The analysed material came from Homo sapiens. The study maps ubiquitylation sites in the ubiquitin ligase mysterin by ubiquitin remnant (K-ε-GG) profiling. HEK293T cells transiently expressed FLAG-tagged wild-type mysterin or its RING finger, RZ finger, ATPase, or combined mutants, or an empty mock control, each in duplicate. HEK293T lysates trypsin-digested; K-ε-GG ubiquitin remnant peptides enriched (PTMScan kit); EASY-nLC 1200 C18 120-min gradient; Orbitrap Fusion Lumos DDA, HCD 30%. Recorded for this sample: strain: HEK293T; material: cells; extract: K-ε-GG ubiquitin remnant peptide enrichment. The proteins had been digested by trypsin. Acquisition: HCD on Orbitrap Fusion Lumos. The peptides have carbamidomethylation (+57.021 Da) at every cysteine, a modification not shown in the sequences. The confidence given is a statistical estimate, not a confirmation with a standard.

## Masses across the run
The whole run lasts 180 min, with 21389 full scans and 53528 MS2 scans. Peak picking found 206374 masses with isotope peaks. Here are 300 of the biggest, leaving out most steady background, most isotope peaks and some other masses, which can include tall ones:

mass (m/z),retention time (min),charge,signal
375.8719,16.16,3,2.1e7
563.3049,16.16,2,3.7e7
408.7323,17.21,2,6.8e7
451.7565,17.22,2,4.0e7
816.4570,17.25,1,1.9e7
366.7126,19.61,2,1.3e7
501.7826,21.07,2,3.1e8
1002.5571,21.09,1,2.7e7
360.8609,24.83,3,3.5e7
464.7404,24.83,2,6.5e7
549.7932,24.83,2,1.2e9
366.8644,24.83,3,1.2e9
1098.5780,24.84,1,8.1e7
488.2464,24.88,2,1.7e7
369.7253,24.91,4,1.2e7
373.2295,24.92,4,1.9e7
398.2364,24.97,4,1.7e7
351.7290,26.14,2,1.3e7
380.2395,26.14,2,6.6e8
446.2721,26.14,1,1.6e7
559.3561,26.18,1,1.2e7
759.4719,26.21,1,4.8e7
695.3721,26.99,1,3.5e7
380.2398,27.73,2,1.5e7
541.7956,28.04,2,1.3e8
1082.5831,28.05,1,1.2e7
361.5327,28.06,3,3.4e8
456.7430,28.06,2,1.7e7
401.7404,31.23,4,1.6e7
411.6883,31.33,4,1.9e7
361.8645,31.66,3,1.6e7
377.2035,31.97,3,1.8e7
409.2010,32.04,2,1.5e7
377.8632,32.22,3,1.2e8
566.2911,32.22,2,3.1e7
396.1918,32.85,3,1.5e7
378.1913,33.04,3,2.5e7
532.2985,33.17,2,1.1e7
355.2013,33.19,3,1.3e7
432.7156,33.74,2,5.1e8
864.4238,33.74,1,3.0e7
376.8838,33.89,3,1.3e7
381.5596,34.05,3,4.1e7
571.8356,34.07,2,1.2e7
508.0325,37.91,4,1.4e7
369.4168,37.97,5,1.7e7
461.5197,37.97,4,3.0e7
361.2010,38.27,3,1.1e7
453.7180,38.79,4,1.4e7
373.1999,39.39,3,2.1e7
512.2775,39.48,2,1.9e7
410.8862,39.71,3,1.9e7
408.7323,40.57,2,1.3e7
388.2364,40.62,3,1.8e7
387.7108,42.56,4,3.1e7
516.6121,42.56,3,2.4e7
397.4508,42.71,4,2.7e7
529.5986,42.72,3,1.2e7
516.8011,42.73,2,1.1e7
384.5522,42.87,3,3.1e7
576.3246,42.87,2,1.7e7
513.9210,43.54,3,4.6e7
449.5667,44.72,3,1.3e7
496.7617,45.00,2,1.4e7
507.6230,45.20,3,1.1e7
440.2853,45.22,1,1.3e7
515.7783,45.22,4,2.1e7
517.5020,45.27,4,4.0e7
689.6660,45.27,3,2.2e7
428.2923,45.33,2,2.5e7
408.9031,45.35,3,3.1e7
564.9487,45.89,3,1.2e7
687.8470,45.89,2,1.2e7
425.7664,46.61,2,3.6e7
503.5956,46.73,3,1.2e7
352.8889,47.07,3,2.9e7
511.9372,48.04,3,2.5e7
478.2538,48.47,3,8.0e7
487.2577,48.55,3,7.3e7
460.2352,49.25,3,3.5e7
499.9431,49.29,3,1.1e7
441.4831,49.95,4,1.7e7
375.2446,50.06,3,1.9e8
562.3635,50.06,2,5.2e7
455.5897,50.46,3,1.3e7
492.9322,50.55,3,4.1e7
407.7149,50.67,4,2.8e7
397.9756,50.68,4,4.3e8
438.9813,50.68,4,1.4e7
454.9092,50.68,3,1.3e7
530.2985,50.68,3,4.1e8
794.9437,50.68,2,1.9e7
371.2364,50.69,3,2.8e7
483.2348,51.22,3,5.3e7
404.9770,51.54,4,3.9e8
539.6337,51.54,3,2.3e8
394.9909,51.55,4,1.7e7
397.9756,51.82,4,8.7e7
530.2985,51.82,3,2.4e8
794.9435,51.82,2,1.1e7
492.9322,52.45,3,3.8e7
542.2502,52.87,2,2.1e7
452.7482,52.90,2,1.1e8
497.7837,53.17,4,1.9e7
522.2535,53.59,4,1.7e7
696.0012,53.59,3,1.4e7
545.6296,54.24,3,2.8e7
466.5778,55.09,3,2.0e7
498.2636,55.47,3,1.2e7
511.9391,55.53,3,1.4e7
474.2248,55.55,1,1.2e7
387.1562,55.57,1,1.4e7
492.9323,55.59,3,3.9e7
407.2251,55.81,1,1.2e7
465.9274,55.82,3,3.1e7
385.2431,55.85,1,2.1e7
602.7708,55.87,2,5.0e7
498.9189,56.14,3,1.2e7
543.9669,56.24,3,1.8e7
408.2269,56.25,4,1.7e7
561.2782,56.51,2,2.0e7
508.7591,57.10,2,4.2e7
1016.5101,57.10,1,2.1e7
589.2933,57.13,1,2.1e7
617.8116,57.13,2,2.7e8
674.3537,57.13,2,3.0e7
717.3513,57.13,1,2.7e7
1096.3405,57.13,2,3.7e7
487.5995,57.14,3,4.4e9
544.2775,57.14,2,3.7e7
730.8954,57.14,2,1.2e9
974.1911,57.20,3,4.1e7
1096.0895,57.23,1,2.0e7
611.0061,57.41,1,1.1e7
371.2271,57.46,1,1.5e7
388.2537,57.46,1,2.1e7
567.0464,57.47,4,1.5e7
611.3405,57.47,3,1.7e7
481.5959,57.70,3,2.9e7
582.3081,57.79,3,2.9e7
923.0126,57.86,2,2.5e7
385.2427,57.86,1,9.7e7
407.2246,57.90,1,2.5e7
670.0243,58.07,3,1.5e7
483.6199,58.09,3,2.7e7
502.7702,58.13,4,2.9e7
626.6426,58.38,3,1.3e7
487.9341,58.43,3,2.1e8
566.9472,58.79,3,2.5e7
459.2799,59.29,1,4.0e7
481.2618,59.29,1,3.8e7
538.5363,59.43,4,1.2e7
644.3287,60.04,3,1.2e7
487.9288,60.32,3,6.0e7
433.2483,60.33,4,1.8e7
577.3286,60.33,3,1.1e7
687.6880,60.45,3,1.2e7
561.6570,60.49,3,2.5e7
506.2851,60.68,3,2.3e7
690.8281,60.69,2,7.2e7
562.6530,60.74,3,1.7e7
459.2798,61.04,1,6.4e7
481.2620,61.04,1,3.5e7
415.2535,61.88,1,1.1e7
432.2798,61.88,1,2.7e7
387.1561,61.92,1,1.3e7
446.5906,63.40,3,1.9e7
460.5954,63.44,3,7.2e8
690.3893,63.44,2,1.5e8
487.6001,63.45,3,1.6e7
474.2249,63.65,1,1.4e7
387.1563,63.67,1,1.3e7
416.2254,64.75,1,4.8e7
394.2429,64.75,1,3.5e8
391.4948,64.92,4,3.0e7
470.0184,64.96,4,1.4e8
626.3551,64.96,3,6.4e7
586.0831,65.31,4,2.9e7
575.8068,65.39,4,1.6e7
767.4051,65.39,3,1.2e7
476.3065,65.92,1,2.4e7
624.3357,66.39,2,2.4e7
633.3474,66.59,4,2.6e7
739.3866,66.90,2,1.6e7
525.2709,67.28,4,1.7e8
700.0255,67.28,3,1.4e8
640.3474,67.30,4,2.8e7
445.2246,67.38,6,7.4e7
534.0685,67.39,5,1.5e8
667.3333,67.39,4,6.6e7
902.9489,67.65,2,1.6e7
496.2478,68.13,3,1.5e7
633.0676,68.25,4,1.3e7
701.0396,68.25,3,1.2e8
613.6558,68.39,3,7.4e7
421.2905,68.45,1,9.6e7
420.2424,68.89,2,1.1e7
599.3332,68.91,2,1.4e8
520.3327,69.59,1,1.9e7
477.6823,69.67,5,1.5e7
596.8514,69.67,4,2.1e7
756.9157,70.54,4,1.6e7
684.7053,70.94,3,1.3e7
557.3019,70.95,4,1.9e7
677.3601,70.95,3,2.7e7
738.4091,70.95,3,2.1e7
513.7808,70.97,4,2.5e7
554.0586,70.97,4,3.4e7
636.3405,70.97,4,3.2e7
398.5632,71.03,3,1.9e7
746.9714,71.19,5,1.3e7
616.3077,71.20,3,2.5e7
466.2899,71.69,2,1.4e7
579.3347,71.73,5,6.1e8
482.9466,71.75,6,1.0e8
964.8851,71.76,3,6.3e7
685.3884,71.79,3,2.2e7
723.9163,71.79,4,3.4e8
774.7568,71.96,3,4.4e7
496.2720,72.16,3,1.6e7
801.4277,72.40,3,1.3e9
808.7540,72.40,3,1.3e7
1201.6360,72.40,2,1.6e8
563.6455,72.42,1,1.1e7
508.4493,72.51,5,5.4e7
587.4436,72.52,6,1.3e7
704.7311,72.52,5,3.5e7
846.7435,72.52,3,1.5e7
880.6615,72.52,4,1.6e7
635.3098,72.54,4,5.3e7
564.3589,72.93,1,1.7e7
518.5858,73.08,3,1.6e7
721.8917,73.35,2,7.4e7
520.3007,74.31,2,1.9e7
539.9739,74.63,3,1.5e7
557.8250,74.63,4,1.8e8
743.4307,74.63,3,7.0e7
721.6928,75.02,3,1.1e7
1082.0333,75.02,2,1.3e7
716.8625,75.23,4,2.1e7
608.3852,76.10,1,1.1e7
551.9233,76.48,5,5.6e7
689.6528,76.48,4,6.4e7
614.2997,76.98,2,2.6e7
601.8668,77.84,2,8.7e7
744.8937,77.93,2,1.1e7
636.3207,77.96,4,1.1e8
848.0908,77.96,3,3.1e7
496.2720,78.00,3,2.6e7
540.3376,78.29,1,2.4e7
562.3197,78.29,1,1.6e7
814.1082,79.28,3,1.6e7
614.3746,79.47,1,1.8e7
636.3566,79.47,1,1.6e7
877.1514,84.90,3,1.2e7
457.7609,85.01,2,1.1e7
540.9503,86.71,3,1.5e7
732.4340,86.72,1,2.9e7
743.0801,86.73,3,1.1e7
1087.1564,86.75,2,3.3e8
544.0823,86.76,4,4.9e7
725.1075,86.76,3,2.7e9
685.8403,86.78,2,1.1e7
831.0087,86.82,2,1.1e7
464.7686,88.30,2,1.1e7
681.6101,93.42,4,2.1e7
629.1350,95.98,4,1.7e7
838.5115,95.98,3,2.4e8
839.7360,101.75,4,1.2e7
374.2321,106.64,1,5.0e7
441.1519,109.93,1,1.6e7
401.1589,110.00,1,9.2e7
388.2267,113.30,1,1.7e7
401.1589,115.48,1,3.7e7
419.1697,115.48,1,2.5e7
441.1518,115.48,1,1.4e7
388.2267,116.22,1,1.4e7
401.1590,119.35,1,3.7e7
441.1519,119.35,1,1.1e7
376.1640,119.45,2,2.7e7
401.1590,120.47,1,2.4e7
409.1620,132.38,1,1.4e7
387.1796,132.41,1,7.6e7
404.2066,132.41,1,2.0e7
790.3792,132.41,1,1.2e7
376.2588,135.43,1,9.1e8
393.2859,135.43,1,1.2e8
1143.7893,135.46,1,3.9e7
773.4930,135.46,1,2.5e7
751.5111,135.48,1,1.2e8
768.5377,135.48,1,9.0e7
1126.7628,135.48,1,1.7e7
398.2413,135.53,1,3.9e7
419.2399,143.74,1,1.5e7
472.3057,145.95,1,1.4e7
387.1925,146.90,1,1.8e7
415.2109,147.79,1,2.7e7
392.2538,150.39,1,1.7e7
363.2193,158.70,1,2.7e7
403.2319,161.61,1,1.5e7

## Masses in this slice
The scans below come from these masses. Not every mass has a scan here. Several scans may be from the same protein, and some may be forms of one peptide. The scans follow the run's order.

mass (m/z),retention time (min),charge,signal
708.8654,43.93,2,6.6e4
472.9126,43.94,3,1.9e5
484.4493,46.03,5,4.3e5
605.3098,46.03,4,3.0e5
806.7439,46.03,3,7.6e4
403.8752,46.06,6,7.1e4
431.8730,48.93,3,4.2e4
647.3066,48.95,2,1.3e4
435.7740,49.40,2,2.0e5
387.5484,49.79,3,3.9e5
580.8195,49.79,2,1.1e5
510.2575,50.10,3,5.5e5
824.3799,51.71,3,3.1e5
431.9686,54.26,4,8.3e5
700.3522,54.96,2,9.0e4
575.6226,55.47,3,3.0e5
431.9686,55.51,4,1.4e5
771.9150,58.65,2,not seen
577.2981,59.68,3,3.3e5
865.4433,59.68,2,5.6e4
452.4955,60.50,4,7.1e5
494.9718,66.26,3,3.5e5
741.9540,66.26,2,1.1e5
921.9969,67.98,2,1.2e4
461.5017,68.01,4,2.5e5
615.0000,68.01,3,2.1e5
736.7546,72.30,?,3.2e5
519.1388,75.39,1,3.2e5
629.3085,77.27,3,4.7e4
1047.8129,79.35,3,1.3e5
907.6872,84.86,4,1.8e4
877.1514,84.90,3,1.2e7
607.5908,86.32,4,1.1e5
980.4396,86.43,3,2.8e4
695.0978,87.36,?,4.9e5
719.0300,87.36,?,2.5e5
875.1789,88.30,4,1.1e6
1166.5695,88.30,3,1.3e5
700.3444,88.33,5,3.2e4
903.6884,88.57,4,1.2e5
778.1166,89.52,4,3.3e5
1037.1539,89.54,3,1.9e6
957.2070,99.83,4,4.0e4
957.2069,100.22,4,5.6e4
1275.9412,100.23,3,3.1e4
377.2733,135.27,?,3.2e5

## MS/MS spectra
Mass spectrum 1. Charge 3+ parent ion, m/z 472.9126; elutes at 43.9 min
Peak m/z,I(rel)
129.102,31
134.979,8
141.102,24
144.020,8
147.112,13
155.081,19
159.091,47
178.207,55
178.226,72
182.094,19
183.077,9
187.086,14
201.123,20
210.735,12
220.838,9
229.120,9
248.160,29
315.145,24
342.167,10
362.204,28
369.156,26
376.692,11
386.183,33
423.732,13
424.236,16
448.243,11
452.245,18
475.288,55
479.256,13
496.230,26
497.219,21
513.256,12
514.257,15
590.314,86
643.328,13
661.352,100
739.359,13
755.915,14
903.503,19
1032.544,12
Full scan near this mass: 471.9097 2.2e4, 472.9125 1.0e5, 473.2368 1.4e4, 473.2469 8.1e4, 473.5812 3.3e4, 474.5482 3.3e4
Ranked matches:
1. QAWQK(+114.04)ADINTK (0.99)
From: Large ribosomal subunit protein eL14 (RPL14, P50914)
What each peak is:
147.112: y1
248.160: y2
362.204: y3
475.288: y4
590.314: y5
661.352: y6
452.245: y7 2+
386.183: b3
129.102: y1-H2O
182.094: b2-H2O
183.077: b2-NH3
369.156: b3-NH3
496.230: b4-H2O
497.219: b4-NH3
739.359: b5-NH3
201.123: DI-CO internal
229.120: DI internal
315.145: WQ internal
159.091: W immonium

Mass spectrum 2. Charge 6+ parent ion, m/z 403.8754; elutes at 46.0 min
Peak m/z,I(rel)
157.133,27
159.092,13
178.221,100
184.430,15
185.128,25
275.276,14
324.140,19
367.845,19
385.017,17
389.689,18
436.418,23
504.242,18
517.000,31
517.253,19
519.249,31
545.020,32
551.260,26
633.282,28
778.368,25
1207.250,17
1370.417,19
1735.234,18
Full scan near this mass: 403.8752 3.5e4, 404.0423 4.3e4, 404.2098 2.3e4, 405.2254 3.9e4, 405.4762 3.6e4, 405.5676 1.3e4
Ranked matches:
1. LALK(+114.04)WHPDKNPENKEEAER (0.85)
From: DnaJ homolog subfamily B member 6 (DNAJB6, O75190) (or a close relative)
What each peak is:
504.242: y4
633.282: y5
551.260: y9 2+
367.845: y9 3+
778.368: y13 2+
519.249: y13 3+
185.128: b2
157.133: a2
159.092: W immonium

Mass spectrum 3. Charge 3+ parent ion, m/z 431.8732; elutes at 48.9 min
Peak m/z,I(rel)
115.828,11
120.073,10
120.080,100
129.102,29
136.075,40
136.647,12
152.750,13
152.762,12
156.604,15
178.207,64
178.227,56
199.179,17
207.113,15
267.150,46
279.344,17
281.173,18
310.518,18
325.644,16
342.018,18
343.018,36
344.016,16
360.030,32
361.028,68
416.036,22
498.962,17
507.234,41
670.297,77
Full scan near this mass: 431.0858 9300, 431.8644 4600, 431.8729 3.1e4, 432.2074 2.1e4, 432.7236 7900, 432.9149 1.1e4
Ranked matches:
1. FFSK(+114.04)YSMNR (0.90)
From: Glutamine-dependent NAD(+) synthetase (NADSYN1, Q6IA69)
What each peak is:
507.234: y4
670.297: y5
267.150: a2
120.080: F immonium
136.075: Y immonium

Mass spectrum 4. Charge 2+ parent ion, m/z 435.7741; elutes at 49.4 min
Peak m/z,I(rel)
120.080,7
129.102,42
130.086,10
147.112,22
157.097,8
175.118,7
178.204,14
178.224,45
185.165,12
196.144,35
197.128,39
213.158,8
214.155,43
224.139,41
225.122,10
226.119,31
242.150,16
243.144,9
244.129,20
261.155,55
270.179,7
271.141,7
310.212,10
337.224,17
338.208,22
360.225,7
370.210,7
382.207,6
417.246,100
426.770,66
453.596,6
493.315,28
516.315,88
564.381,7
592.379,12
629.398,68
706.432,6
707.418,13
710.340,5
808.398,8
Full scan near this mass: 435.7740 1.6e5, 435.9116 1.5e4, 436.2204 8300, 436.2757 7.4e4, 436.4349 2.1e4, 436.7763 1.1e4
Ranked matches:
1. QLIVGVNK (0.98)
From: Elongation factor 1-alpha 1 (EEF1A1, P68104) (or a close relative)
What each peak is:
147.112: y1
261.155: y2
360.225: y3
417.246: y4
516.315: y5
629.398: y6
242.150: b2
129.102: y1-H2O
130.086: y1-NH3
243.144: y2-H2O
244.129: y2-NH3
224.139: b2-H2O
225.122: b2-NH3
337.224: b3-H2O
338.208: b3-NH3
493.315: b5-H2O
592.379: b6-H2O
706.432: b7-H2O
707.418: b7-NH3
214.155: a2
426.770: precursor-H2O 2+
157.097: VG internal
185.165: IV-CO internal
213.158: IV internal
270.179: IVG internal
271.141: GVN internal
370.210: VGVN internal

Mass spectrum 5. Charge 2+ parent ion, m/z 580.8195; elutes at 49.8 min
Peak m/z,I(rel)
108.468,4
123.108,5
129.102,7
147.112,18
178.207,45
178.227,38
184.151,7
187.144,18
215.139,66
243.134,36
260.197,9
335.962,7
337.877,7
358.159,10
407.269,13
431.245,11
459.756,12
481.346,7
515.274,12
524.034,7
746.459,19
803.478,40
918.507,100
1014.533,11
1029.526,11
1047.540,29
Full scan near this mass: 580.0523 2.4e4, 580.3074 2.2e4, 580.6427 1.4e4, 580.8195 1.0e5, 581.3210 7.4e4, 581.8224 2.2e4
Ranked matches:
1. LEDGPK(+114.04)FLK (0.99)
From: Elongation factor 1-alpha 1 (EEF1A1, P68104) (or a close relative)
What each peak is:
147.112: y1
260.197: y2
407.269: y3
746.459: y5
803.478: y6
918.507: y7
459.756: y7 2+
1047.540: y8
243.134: b2
358.159: b3
1014.533: b8
129.102: y1-H2O
1029.526: y8-H2O
515.274: y8-H2O 2+
215.139: a2

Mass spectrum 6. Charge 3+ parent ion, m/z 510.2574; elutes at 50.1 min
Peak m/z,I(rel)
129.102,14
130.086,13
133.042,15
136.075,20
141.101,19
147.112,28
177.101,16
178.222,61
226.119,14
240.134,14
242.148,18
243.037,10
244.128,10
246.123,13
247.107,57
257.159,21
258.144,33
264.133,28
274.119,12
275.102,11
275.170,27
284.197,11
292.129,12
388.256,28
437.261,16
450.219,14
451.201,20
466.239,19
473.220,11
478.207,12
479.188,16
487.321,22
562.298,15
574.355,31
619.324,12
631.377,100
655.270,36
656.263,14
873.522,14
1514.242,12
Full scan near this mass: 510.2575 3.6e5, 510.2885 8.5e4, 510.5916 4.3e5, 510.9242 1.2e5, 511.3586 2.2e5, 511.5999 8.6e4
Ranked matches:
1. QYGFCK(+114.04)GSVIQK (0.99)
From: Alpha-2-HS-glycoprotein (AHSG, P12763, Bos taurus), a common contaminant
What each peak is:
147.112: y1
275.170: y2
388.256: y3
487.321: y4
574.355: y5
631.377: y6
873.522: y7
437.261: y7 2+
619.324: y10 2+
292.129: b2
478.207: b7 2+
129.102: y1-H2O
130.086: y1-NH3
257.159: y2-H2O
258.144: y2-NH3
274.119: b2-H2O
275.102: b2-NH3
479.188: b4-NH3
264.133: a2
226.119: GSV-H2O internal
242.148: IQ internal
244.128: GSV internal
133.042: C(cam) immonium
136.075: Y immonium

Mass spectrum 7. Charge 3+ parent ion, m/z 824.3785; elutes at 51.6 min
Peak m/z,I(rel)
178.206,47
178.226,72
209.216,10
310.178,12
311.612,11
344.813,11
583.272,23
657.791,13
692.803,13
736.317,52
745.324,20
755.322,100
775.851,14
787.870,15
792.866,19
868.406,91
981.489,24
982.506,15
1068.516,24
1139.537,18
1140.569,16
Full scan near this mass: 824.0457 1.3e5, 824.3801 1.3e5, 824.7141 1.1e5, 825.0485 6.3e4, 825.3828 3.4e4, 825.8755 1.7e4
Ranked matches: no reliable match

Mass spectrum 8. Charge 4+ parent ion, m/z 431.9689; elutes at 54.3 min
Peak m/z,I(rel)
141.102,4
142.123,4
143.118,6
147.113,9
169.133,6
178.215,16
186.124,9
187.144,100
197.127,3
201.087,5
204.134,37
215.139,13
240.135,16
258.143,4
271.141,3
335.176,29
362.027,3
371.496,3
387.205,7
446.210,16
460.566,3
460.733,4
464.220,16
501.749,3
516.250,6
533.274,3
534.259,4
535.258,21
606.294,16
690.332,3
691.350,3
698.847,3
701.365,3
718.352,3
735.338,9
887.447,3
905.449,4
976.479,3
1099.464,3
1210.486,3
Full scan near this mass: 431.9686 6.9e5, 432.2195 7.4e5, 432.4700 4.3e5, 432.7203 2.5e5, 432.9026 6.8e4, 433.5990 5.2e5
Ranked matches:
1. TIEKFEK(+114.04)EAAEMGK (0.65)
2. TIEK(+114.04)FEKEAAEMGK (0.35)
Localization is not certain.
From: Elongation factor 1-alpha 1 (EEF1A1, P68104) (or a close relative)
What each peak is, taking the likeliest candidate:
147.113: y1
204.134: y2
335.176: y3
464.220: y4
535.258: y5
606.294: y6
735.338: y7
691.350: y11 2+
215.139: b2
186.124: y2-H2O
446.210: y4-H2O
197.127: b2-H2O
187.144: a2
201.087: EA internal
534.259: EKFE internal

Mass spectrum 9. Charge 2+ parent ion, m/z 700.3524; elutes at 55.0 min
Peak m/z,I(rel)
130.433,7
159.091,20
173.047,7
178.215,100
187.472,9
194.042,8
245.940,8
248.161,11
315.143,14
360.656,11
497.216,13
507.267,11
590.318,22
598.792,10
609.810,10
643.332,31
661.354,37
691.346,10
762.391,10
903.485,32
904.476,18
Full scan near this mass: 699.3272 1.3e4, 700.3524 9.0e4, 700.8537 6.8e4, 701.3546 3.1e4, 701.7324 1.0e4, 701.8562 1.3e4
Relative to scan 1, this peptide measures about 17.03 Da lighter. Recurring here: that scan's y2, y5 and y6.
Ranked matches:
1. (-17.03)-QAWQK(+114.04)ADINTK (0.90)
From: Large ribosomal subunit protein eL14 (RPL14, P50914)
What each peak is:
248.161: y2
590.318: y5
661.354: y6
903.485: y7
497.216: b4
691.346: precursor-H2O 2+
159.091: W immonium

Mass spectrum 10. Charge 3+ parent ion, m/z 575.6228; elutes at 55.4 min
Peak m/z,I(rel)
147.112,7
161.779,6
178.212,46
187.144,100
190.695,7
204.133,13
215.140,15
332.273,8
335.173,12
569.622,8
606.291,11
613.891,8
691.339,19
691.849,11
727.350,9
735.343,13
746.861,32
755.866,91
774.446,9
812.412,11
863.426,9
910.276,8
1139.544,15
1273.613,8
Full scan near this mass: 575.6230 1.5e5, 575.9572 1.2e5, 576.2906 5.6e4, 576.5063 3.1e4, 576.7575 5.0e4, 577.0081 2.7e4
Ranked matches:
1. TIEK(+114.04)FEKEAAEMGK (0.99)
From: Elongation factor 1-alpha 1 (EEF1A1, P68104) (or a close relative)
What each peak is:
147.112: y1
204.133: y2
335.173: y3
606.291: y6
735.343: y7
863.426: y8
1139.544: y10
691.339: y11 2+
755.866: y12 2+
812.412: y13 2+
215.140: b2
746.861: y12-H2O 2+
187.144: a2
569.622: precursor-H2O 3+

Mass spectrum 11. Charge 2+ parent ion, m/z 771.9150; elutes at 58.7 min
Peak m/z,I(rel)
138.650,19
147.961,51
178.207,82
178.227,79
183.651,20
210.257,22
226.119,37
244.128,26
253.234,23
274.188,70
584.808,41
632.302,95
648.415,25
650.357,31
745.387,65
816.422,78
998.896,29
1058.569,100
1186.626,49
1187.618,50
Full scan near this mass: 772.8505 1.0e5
Ranked matches:
1. GSVIQK(+114.04)ALGGEDVR (0.99)
From: Alpha-2-HS-glycoprotein (AHSG, P12763, Bos taurus), a common contaminant
What each peak is:
274.188: y2
632.302: y6
745.387: y7
816.422: y8
1058.569: y9
1186.626: y10
650.357: y11 2+
244.128: b3
584.808: y10-H2O 2+
226.119: b3-H2O

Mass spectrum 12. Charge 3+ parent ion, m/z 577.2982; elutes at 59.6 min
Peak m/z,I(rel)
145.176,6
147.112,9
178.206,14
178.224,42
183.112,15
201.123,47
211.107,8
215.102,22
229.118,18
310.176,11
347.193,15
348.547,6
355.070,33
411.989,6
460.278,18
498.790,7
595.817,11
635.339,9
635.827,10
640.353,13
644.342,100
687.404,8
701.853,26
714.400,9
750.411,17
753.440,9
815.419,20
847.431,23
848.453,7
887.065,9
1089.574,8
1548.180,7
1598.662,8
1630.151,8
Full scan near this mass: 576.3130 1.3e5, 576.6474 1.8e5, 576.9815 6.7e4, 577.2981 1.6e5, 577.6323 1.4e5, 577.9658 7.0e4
Ranked matches:
1. EVVDPTK(+114.04)CNLLAEK (0.99)
From: Alpha-2-HS-glycoprotein (AHSG, P12763, Bos taurus), a common contaminant
What each peak is:
147.112: y1
347.193: y3
460.278: y4
687.404: y6
847.431: y7
1089.574: y8
595.817: y9 2+
644.342: y10 2+
701.853: y11 2+
229.118: b2
635.339: y10-H2O 2+
635.827: y10-NH3 2+
211.107: b2-H2O
310.176: b3-H2O
201.123: a2
215.102: VD internal

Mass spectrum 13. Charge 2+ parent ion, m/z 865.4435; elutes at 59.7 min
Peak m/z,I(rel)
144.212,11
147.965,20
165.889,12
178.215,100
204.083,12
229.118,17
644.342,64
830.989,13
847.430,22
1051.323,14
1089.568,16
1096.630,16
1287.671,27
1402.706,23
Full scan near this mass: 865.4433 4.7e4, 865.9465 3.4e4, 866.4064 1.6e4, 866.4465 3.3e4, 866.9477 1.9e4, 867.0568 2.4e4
The same neutral mass as scan 12, in a different charge state and at about the same time. Shared peaks include that scan's b2, y7, y8 and y10 2+.
Ranked matches:
1. EVVDPTK(+114.04)CNLLAEK (0.90)
From: Alpha-2-HS-glycoprotein (AHSG, P12763, Bos taurus), a common contaminant
What each peak is:
847.430: y7
1089.568: y8
1287.671: y10
644.342: y10 2+
1402.706: y11
229.118: b2

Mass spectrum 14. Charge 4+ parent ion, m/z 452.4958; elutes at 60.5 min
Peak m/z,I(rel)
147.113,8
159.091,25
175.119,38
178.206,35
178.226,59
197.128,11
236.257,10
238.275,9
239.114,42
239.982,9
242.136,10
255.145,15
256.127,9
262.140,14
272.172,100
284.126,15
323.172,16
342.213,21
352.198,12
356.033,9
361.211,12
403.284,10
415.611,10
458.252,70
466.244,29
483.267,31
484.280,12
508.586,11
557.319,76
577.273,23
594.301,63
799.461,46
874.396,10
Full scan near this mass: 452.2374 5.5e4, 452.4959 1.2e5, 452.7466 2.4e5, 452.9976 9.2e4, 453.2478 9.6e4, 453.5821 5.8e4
Ranked matches:
1. HTLNQIDSVK(+114.04)VWPR (0.99)
From: Alpha-2-HS-glycoprotein (AHSG, P12763, Bos taurus), a common contaminant
What each peak is:
175.119: y1
272.172: y2
458.252: y3
557.319: y4
799.461: y5
239.114: b2
352.198: b3
466.244: b4
594.301: b5
255.145: y2-NH3
484.280: y7-H2O 2+
577.273: b5-NH3
342.213: VK(+114.04) internal
159.091: W immonium

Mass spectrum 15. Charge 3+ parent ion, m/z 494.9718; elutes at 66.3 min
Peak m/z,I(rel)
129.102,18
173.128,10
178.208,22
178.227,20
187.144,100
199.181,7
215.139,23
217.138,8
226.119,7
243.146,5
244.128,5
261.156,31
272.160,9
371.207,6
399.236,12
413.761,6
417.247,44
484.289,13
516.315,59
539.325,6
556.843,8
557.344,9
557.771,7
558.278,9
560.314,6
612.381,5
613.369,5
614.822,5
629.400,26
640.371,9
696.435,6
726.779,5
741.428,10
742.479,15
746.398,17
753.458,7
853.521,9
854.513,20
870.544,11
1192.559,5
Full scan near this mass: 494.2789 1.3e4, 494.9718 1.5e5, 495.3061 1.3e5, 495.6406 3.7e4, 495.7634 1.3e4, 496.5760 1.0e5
Compared with scan 4, this peptide measures about 612.36 Da heavier. The peaks in common include scan 4's y2, y4, y5 and y6. Shifted by that mass: scan 4's b2 to 854.513 (b7 here).
Ranked matches:
1. TLGVK(+114.04)QLIVGVNK (0.99)
From: Elongation factor 1-alpha 1 (EEF1A1, P68104) (or a close relative)
What each peak is:
261.156: y2
417.247: y4
516.315: y5
629.400: y6
742.479: y7
870.544: y8
556.843: y9 2+
215.139: b2
272.160: b3
613.369: b5
741.428: b6
854.513: b7
129.102: y1-H2O
243.146: y2-H2O
244.128: y2-NH3
399.236: y4-H2O
853.521: y8-NH3
187.144: a2
371.207: K(+114.04)Q internal
484.289: K(+114.04)QL internal
557.344: y9 2+ isotope

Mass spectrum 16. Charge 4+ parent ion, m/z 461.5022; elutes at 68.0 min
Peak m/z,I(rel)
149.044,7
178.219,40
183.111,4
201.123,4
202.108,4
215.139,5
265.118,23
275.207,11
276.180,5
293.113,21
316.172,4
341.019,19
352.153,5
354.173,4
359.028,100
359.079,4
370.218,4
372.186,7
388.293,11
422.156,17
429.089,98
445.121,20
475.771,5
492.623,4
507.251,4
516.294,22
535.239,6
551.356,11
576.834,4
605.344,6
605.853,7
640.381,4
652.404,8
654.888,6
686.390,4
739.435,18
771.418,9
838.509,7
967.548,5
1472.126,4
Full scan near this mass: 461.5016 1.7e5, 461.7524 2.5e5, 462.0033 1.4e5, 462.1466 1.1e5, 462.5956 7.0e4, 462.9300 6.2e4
Ranked matches:
1. YEEIVK(+114.04)EVSTYIKK (0.99)
From: Elongation factor 1-alpha 1 (EEF1A1, P68104) (or a close relative)
What each peak is:
275.207: y2
388.293: y3
551.356: y4
276.180: y4 2+
652.404: y5
739.435: y6
370.218: y6 2+
838.509: y7
967.548: y8
605.344: y9 2+
654.888: y10 2+
293.113: b2
422.156: b3
535.239: b4
475.771: y8-NH3 2+
265.118: a2
352.153: STY internal

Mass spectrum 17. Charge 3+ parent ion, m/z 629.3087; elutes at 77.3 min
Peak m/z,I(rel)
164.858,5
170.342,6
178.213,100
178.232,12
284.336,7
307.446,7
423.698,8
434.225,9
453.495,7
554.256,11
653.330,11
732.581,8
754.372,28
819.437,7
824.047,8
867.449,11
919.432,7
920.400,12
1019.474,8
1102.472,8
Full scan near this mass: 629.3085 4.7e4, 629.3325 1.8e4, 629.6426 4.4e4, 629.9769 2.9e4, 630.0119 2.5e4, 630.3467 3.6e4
Ranked matches:
1. FK(+114.04)NWDDVLTVDYTR (0.90)
From: Protein flightless-1 homolog (FLII, Q13045)
What each peak is:
554.256: y4
653.330: y5
754.372: y6
867.449: y7
434.225: y7 2+
920.400: b6
1019.474: b7

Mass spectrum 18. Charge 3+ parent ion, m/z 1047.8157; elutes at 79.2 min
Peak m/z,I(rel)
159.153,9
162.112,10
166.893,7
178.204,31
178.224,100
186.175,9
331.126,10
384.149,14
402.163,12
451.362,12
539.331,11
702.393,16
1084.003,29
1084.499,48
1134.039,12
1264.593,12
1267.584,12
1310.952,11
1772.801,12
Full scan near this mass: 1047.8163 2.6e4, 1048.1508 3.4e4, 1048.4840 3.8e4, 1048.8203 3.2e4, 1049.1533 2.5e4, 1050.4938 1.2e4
Ranked matches:
1. SGDAAIVDM(+15.99)VPGK(+114.04)PM(+15.99)CVESFSDYPPLGR (0.60)
From: Elongation factor 1-alpha 1 (EEF1A1, P68104) (or a close relative), if the peptide is right
What each peak is:
539.331: y5
702.393: y6
1084.003: y18 2+
331.126: b4
402.163: b5
384.149: b5-H2O
1084.499: y18 2+ isotope

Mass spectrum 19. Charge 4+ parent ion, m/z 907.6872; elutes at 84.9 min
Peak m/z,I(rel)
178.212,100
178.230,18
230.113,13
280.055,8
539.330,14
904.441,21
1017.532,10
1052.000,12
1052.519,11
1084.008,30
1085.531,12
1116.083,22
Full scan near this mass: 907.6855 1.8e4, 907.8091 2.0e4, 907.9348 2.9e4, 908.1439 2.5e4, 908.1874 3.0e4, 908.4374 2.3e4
Ranked matches:
1. FLK(+114.04)SGDAAIVDMVPGK(+114.04)PM(+15.99)CVESFSDYPPLGR (0.25)
From: Elongation factor 1-alpha 1 (EEF1A1, P68104) (or a close relative), if the peptide is right
What each peak is:
539.330: y5
1084.008: y18 2+
904.441: b8
1017.532: b9
1052.000: y18-CH4SO 2+

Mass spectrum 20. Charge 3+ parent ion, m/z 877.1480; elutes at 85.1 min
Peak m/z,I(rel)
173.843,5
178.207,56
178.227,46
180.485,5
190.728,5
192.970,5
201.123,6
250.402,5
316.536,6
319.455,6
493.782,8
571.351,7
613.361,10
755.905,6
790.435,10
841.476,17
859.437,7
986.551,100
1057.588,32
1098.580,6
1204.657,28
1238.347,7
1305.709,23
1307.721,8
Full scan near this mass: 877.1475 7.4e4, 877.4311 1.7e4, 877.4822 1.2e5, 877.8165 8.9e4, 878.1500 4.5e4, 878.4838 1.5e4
Ranked matches:
1. VETGVLK(+114.04)PGMVVTFAPVNVTTEVK (0.90)
From: Elongation factor 1-alpha 1 (EEF1A1, P68104) (or a close relative)
What each peak is:
790.435: y7
986.551: y9
493.782: y9 2+
1057.588: y10
1204.657: y11
1305.709: y12
841.476: b7
1307.721: b12-NH3
201.123: a2

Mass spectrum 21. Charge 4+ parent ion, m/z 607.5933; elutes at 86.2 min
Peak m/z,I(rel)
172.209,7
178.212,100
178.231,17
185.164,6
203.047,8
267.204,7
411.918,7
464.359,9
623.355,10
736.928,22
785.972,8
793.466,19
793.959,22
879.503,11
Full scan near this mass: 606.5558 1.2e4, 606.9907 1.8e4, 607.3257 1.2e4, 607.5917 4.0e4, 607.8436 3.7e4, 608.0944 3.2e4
Ranked matches:
1. WELIQTALLNK(+114.04)FTRPQNLK (0.55)
2. WELIQTALLNKFTRPQNLK(+114.04) (0.05)
Localization is not certain.
From: Poly(ADP-ribose) glycohydrolase (PARG, Q86W56), if the peptide is right
What each peak is, taking the likeliest candidate:
623.355: y9 2+
736.928: y11 2+
793.466: y12 2+
879.503: y14 2+

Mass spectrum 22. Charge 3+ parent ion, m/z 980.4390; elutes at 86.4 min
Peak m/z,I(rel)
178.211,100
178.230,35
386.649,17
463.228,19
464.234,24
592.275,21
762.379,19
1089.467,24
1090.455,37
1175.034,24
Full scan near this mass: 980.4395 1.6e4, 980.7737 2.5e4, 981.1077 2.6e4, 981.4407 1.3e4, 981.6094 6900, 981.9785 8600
Ranked matches: no reliable match

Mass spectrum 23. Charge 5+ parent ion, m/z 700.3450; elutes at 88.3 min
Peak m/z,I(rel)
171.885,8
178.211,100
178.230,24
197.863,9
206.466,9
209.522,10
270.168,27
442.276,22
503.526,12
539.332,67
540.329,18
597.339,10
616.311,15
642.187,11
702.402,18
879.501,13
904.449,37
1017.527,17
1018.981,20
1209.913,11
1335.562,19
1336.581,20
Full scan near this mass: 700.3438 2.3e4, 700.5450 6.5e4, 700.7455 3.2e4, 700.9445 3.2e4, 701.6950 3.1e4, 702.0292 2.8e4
Ranked matches:
1. FLK(+114.04)SGDAAIVDMVPGKPMCVESFSDYPPLGR (0.60)
From: Elongation factor 1-alpha 1 (EEF1A1, P68104) (or a close relative), if the peptide is right
What each peak is:
442.276: y4
539.332: y5
270.168: y5 2+
702.402: y6
1018.981: y18 2+
904.449: b8
1017.527: b9
616.311: b11 2+

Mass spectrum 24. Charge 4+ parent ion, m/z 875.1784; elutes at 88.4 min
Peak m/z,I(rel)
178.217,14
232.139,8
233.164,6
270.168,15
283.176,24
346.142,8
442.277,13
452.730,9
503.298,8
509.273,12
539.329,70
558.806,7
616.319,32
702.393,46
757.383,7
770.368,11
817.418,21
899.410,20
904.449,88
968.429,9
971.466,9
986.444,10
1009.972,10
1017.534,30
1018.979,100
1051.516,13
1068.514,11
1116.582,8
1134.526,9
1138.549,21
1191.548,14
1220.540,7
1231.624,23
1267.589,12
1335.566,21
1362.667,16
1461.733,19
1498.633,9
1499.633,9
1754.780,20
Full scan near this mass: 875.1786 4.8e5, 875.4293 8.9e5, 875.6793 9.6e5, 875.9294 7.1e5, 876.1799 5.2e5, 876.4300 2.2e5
Ranked matches:
1. FLK(+114.04)SGDAAIVDMVPGKPMCVESFSDYPPLGR (0.99)
From: Elongation factor 1-alpha 1 (EEF1A1, P68104) (or a close relative)
What each peak is:
232.139: y2
442.277: y4
539.329: y5
270.168: y5 2+
702.393: y6
817.418: y7
1051.516: y9
1138.549: y10
1267.589: y11
1754.780: y15
1018.979: y18 2+
1068.514: y19 2+
1191.548: y21 2+
503.298: b3
904.449: b8
452.730: b8 2+
1017.534: b9
509.273: b9 2+
558.806: b10 2+
1231.624: b11
616.319: b11 2+
1362.667: b12
1461.733: b13
1009.972: y18-H2O 2+
233.164: a2
283.176: PGK internal
346.142: VDM internal

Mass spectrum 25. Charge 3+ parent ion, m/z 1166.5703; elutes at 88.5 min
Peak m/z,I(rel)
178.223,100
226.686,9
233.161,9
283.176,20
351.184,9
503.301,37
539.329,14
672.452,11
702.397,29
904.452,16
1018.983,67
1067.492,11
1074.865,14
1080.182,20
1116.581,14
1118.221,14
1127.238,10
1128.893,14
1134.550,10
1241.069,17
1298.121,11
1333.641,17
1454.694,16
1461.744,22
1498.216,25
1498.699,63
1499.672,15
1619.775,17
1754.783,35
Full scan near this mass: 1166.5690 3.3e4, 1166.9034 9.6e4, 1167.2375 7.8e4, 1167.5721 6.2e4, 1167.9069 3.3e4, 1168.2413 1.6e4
Same neutral mass as scan 24, at another charge and at about the same time. Recurring here: that scan's b3, b8, b13, y5, y6, y15 and y18 2+.
Ranked matches:
1. FLK(+114.04)SGDAAIVDMVPGKPMCVESFSDYPPLGR (0.90)
From: Elongation factor 1-alpha 1 (EEF1A1, P68104) (or a close relative)
What each peak is:
539.329: y5
702.397: y6
1754.783: y15
1018.983: y18 2+
1241.069: y22 2+
1454.694: y27 2+
1498.216: y28 2+
503.301: b3
904.452: b8
1461.744: b13
233.161: a2
283.176: PGK internal

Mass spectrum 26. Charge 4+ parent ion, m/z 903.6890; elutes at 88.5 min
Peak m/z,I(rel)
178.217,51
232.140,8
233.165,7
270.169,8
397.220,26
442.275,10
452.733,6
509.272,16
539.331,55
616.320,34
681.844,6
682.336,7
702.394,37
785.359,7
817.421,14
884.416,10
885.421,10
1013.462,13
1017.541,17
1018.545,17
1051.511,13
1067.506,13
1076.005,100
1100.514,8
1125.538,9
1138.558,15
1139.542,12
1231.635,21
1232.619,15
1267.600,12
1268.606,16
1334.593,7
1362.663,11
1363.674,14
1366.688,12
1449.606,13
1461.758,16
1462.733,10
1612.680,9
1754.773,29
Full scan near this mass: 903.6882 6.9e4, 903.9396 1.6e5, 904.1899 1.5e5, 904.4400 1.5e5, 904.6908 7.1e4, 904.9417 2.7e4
Ranked matches:
1. FLK(+114.04)SGDAAIVDMVPGK(+114.04)PMCVESFSDYPPLGR (0.30)
From: Elongation factor 1-alpha 1 (EEF1A1, P68104) (or a close relative), if the peptide is right
What each peak is:
232.140: y2
442.275: y4
539.331: y5
270.169: y5 2+
702.394: y6
817.421: y7
1051.511: y9
1138.558: y10
1267.600: y11
1366.688: y12
1754.773: y15
1076.005: y18 2+
1125.538: y19 2+
452.733: b8 2+
1017.541: b9
509.272: b9 2+
1231.635: b11
616.320: b11 2+
1362.663: b12
681.844: b12 2+
1461.758: b13
1067.506: y18-NH3 2+
233.165: a2
397.220: PGK(+114.04) internal
1018.545: b9 isotope
1268.606: y11 isotope
1363.674: b12 isotope

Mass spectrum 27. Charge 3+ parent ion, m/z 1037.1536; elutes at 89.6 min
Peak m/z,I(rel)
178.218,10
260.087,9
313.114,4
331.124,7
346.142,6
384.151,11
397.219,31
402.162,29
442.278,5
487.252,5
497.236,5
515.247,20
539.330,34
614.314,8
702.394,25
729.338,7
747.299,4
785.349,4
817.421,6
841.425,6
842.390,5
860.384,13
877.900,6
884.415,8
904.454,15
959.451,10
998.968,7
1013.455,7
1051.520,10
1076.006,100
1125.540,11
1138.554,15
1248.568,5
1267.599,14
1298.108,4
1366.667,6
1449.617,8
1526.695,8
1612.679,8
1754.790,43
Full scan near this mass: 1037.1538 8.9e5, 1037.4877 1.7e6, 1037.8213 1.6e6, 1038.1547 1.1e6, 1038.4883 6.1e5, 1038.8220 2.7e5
Relative to scan 24, the neutral mass is about 388.25 Da lighter. Shared peaks include that scan's y4, y5, y6, y7, y9, y10, y11 and y15.
Ranked matches:
1. SGDAAIVDMVPGK(+114.04)PMCVESFSDYPPLGR (0.99)
From: Elongation factor 1-alpha 1 (EEF1A1, P68104) (or a close relative)
What each peak is:
442.278: y4
539.330: y5
702.394: y6
817.421: y7
904.454: y8
1051.520: y9
1138.554: y10
1267.599: y11
1366.667: y12
1526.695: y13
1754.790: y15
877.900: y15 2+
998.968: y16 2+
1076.006: y18 2+
1125.540: y19 2+
1248.568: y21 2+
1298.108: y22 2+
260.087: b3
331.124: b4
402.162: b5
515.247: b6
614.314: b7
729.338: b8
860.384: b9
959.451: b10
313.114: b4-H2O
384.151: b5-H2O
497.236: b6-H2O
487.252: a6
346.142: VDM internal
397.219: PGK(+114.04) internal
785.349: PGK(+114.04)PMC internal

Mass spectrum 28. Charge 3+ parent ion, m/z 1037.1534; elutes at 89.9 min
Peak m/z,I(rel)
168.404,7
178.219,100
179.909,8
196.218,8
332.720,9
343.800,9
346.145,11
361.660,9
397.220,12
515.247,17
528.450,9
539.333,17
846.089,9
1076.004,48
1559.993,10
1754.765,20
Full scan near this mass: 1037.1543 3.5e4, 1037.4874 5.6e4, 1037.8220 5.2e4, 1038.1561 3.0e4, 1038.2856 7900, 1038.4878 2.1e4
The same precursor as scan 27 and at about the same time. Shared peaks include that scan's b6, y5, y15 and y18 2+.
Ranked matches:
1. SGDAAIVDMVPGK(+114.04)PMCVESFSDYPPLGR (0.60)
From: Elongation factor 1-alpha 1 (EEF1A1, P68104) (or a close relative), if the peptide is right
What each peak is:
539.333: y5
1754.765: y15
1076.004: y18 2+
515.247: b6
346.145: VDM internal
397.220: PGK(+114.04) internal

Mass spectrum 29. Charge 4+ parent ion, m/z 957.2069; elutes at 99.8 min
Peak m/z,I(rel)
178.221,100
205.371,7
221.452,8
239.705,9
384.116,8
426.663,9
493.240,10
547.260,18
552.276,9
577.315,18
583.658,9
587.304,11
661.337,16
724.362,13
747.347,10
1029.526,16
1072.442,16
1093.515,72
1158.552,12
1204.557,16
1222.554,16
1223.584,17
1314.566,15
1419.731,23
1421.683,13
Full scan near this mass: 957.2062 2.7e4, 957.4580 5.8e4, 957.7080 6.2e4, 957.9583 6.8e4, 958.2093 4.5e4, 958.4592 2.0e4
Ranked matches:
1. K(+114.04)IGYNPDTVAFVPISGWNGDNMLEPSANM(+15.99)PWFK (0.60)
From: Elongation factor 1-alpha 1 (EEF1A1, P68104) (or a close relative), if the peptide is right
What each peak is:
577.315: y4
724.362: y5
1093.515: y9
547.260: y9 2+
1222.554: y10
587.304: b10 2+
1419.731: b12
1204.557: y10-H2O
493.240: b8-H2O 2+

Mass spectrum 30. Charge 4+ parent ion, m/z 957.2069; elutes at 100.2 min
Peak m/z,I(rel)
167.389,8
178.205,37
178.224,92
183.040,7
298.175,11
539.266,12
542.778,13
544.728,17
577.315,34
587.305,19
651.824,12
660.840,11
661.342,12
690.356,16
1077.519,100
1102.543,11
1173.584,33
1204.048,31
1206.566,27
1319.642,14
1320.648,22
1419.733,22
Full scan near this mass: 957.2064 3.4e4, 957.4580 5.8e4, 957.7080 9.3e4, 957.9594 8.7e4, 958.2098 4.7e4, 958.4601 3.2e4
Ranked matches:
1. K(+114.04)IGYNPDTVAFVPISGWNGDNM(+15.99)LEPSANMPWFK (0.90)
From: Elongation factor 1-alpha 1 (EEF1A1, P68104) (or a close relative)
What each peak is:
577.315: y4
1077.519: y9
539.266: y9 2+
1206.566: y10
1319.642: y11
1204.048: y21 2+
690.356: b5
1102.543: b9
1173.584: b10
587.305: b10 2+
1320.648: b11
660.840: b11 2+
1419.733: b12
542.778: b9-H2O 2+
651.824: b11-H2O 2+
298.175: PIS internal
661.342: b11 2+ isotope

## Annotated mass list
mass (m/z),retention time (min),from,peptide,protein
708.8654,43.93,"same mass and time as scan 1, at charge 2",QAWQK(+114.04)ADINTK,RPL14
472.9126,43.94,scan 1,QAWQK(+114.04)ADINTK,RPL14
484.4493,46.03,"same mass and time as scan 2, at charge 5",LALK(+114.04)WHPDKNPENKEEAER,DNAJB6 (or a close relative)
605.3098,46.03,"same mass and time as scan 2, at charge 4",LALK(+114.04)WHPDKNPENKEEAER,DNAJB6 (or a close relative)
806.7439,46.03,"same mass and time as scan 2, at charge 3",LALK(+114.04)WHPDKNPENKEEAER,DNAJB6 (or a close relative)
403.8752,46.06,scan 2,LALK(+114.04)WHPDKNPENKEEAER,DNAJB6 (or a close relative)
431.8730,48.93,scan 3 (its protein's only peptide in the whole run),FFSK(+114.04)YSMNR,NADSYN1 (rests on one peptide)
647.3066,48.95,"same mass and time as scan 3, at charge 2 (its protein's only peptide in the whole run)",FFSK(+114.04)YSMNR,NADSYN1 (rests on one peptide)
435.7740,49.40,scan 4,QLIVGVNK,EEF1A1 (or a close relative)
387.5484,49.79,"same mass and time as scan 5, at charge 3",LEDGPK(+114.04)FLK,EEF1A1 (or a close relative)
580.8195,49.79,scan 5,LEDGPK(+114.04)FLK,EEF1A1 (or a close relative)
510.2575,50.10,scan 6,QYGFCK(+114.04)GSVIQK,"AHSG of Bos taurus, a contaminant"
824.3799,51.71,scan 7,unlabelled,-
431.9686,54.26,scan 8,TIEKFEK(+114.04)EAAEMGK (site uncertain),EEF1A1 (or a close relative)
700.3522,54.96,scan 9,(-17.03)-QAWQK(+114.04)ADINTK,RPL14
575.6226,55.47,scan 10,TIEK(+114.04)FEKEAAEMGK,EEF1A1 (or a close relative)
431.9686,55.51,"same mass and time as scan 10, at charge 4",TIEK(+114.04)FEKEAAEMGK,EEF1A1 (or a close relative)
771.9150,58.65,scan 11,GSVIQK(+114.04)ALGGEDVR,"AHSG of Bos taurus, a contaminant"
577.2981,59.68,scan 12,EVVDPTK(+114.04)CNLLAEK,"AHSG of Bos taurus, a contaminant"
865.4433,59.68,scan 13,EVVDPTK(+114.04)CNLLAEK,"AHSG of Bos taurus, a contaminant"
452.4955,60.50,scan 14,HTLNQIDSVK(+114.04)VWPR,"AHSG of Bos taurus, a contaminant"
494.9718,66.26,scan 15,TLGVK(+114.04)QLIVGVNK,EEF1A1 (or a close relative)
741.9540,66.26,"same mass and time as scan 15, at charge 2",TLGVK(+114.04)QLIVGVNK,EEF1A1 (or a close relative)
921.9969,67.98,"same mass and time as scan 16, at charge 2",YEEIVK(+114.04)EVSTYIKK,EEF1A1 (or a close relative)
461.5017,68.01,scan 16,YEEIVK(+114.04)EVSTYIKK,EEF1A1 (or a close relative)
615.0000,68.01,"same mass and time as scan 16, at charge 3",YEEIVK(+114.04)EVSTYIKK,EEF1A1 (or a close relative)
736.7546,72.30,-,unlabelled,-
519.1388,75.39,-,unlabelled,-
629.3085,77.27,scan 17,FK(+114.04)NWDDVLTVDYTR,FLII
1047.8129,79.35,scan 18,SGDAAIVDM(+15.99)VPGK(+114.04)PM(+15.99)CVESFSDYPPLGR (uncertain),"EEF1A1 (or a close relative), if the peptide is right"
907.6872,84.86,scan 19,FLK(+114.04)SGDAAIVDMVPGK(+114.04)PM(+15.99)CVESFSDYPPLGR (only a guess),"EEF1A1 (or a close relative), if the peptide is right"
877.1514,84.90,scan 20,VETGVLK(+114.04)PGMVVTFAPVNVTTEVK,EEF1A1 (or a close relative)
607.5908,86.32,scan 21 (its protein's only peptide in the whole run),WELIQTALLNK(+114.04)FTRPQNLK (uncertain),"PARG, if the peptide is right (rests on one peptide)"
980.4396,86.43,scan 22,unlabelled,-
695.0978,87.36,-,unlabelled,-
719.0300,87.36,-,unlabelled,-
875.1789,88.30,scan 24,FLK(+114.04)SGDAAIVDMVPGKPMCVESFSDYPPLGR,EEF1A1 (or a close relative)
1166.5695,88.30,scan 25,FLK(+114.04)SGDAAIVDMVPGKPMCVESFSDYPPLGR,EEF1A1 (or a close relative)
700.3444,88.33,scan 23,FLK(+114.04)SGDAAIVDMVPGKPMCVESFSDYPPLGR (uncertain),"EEF1A1 (or a close relative), if the peptide is right"
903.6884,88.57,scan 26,FLK(+114.04)SGDAAIVDMVPGK(+114.04)PMCVESFSDYPPLGR (only a guess),"EEF1A1 (or a close relative), if the peptide is right"
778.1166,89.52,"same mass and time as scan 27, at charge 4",SGDAAIVDMVPGK(+114.04)PMCVESFSDYPPLGR,EEF1A1 (or a close relative)
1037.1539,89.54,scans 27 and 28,SGDAAIVDMVPGK(+114.04)PMCVESFSDYPPLGR,EEF1A1 (or a close relative)
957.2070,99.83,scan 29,K(+114.04)IGYNPDTVAFVPISGWNGDNMLEPSANM(+15.99)PWFK (uncertain),"EEF1A1 (or a close relative), if the peptide is right"
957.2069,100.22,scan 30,K(+114.04)IGYNPDTVAFVPISGWNGDNM(+15.99)LEPSANMPWFK,EEF1A1 (or a close relative)
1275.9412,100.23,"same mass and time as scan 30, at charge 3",K(+114.04)IGYNPDTVAFVPISGWNGDNM(+15.99)LEPSANMPWFK,EEF1A1 (or a close relative)
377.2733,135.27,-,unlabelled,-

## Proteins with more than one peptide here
- Scans 4, 5, 8, 10, 15, 16, 20, 24, 25, 27 and 30: 9 peptides of Elongation factor 1-alpha 1 (EEF1A1, P68104). These scans cover residues 38-51, 142-154, 167-212, 267-290 and 387-423 of its 462 residues. Each could also come from a close relative. Scans 18, 19, 23, 26, 28 and 29 may belong here too.
- Scans 6, 11, 12, 13 and 14: 4 peptides of Alpha-2-HS-glycoprotein (AHSG, P12763, Bos taurus), a common contaminant. These scans cover residues 58-71 and 212-245 of its 359 residues.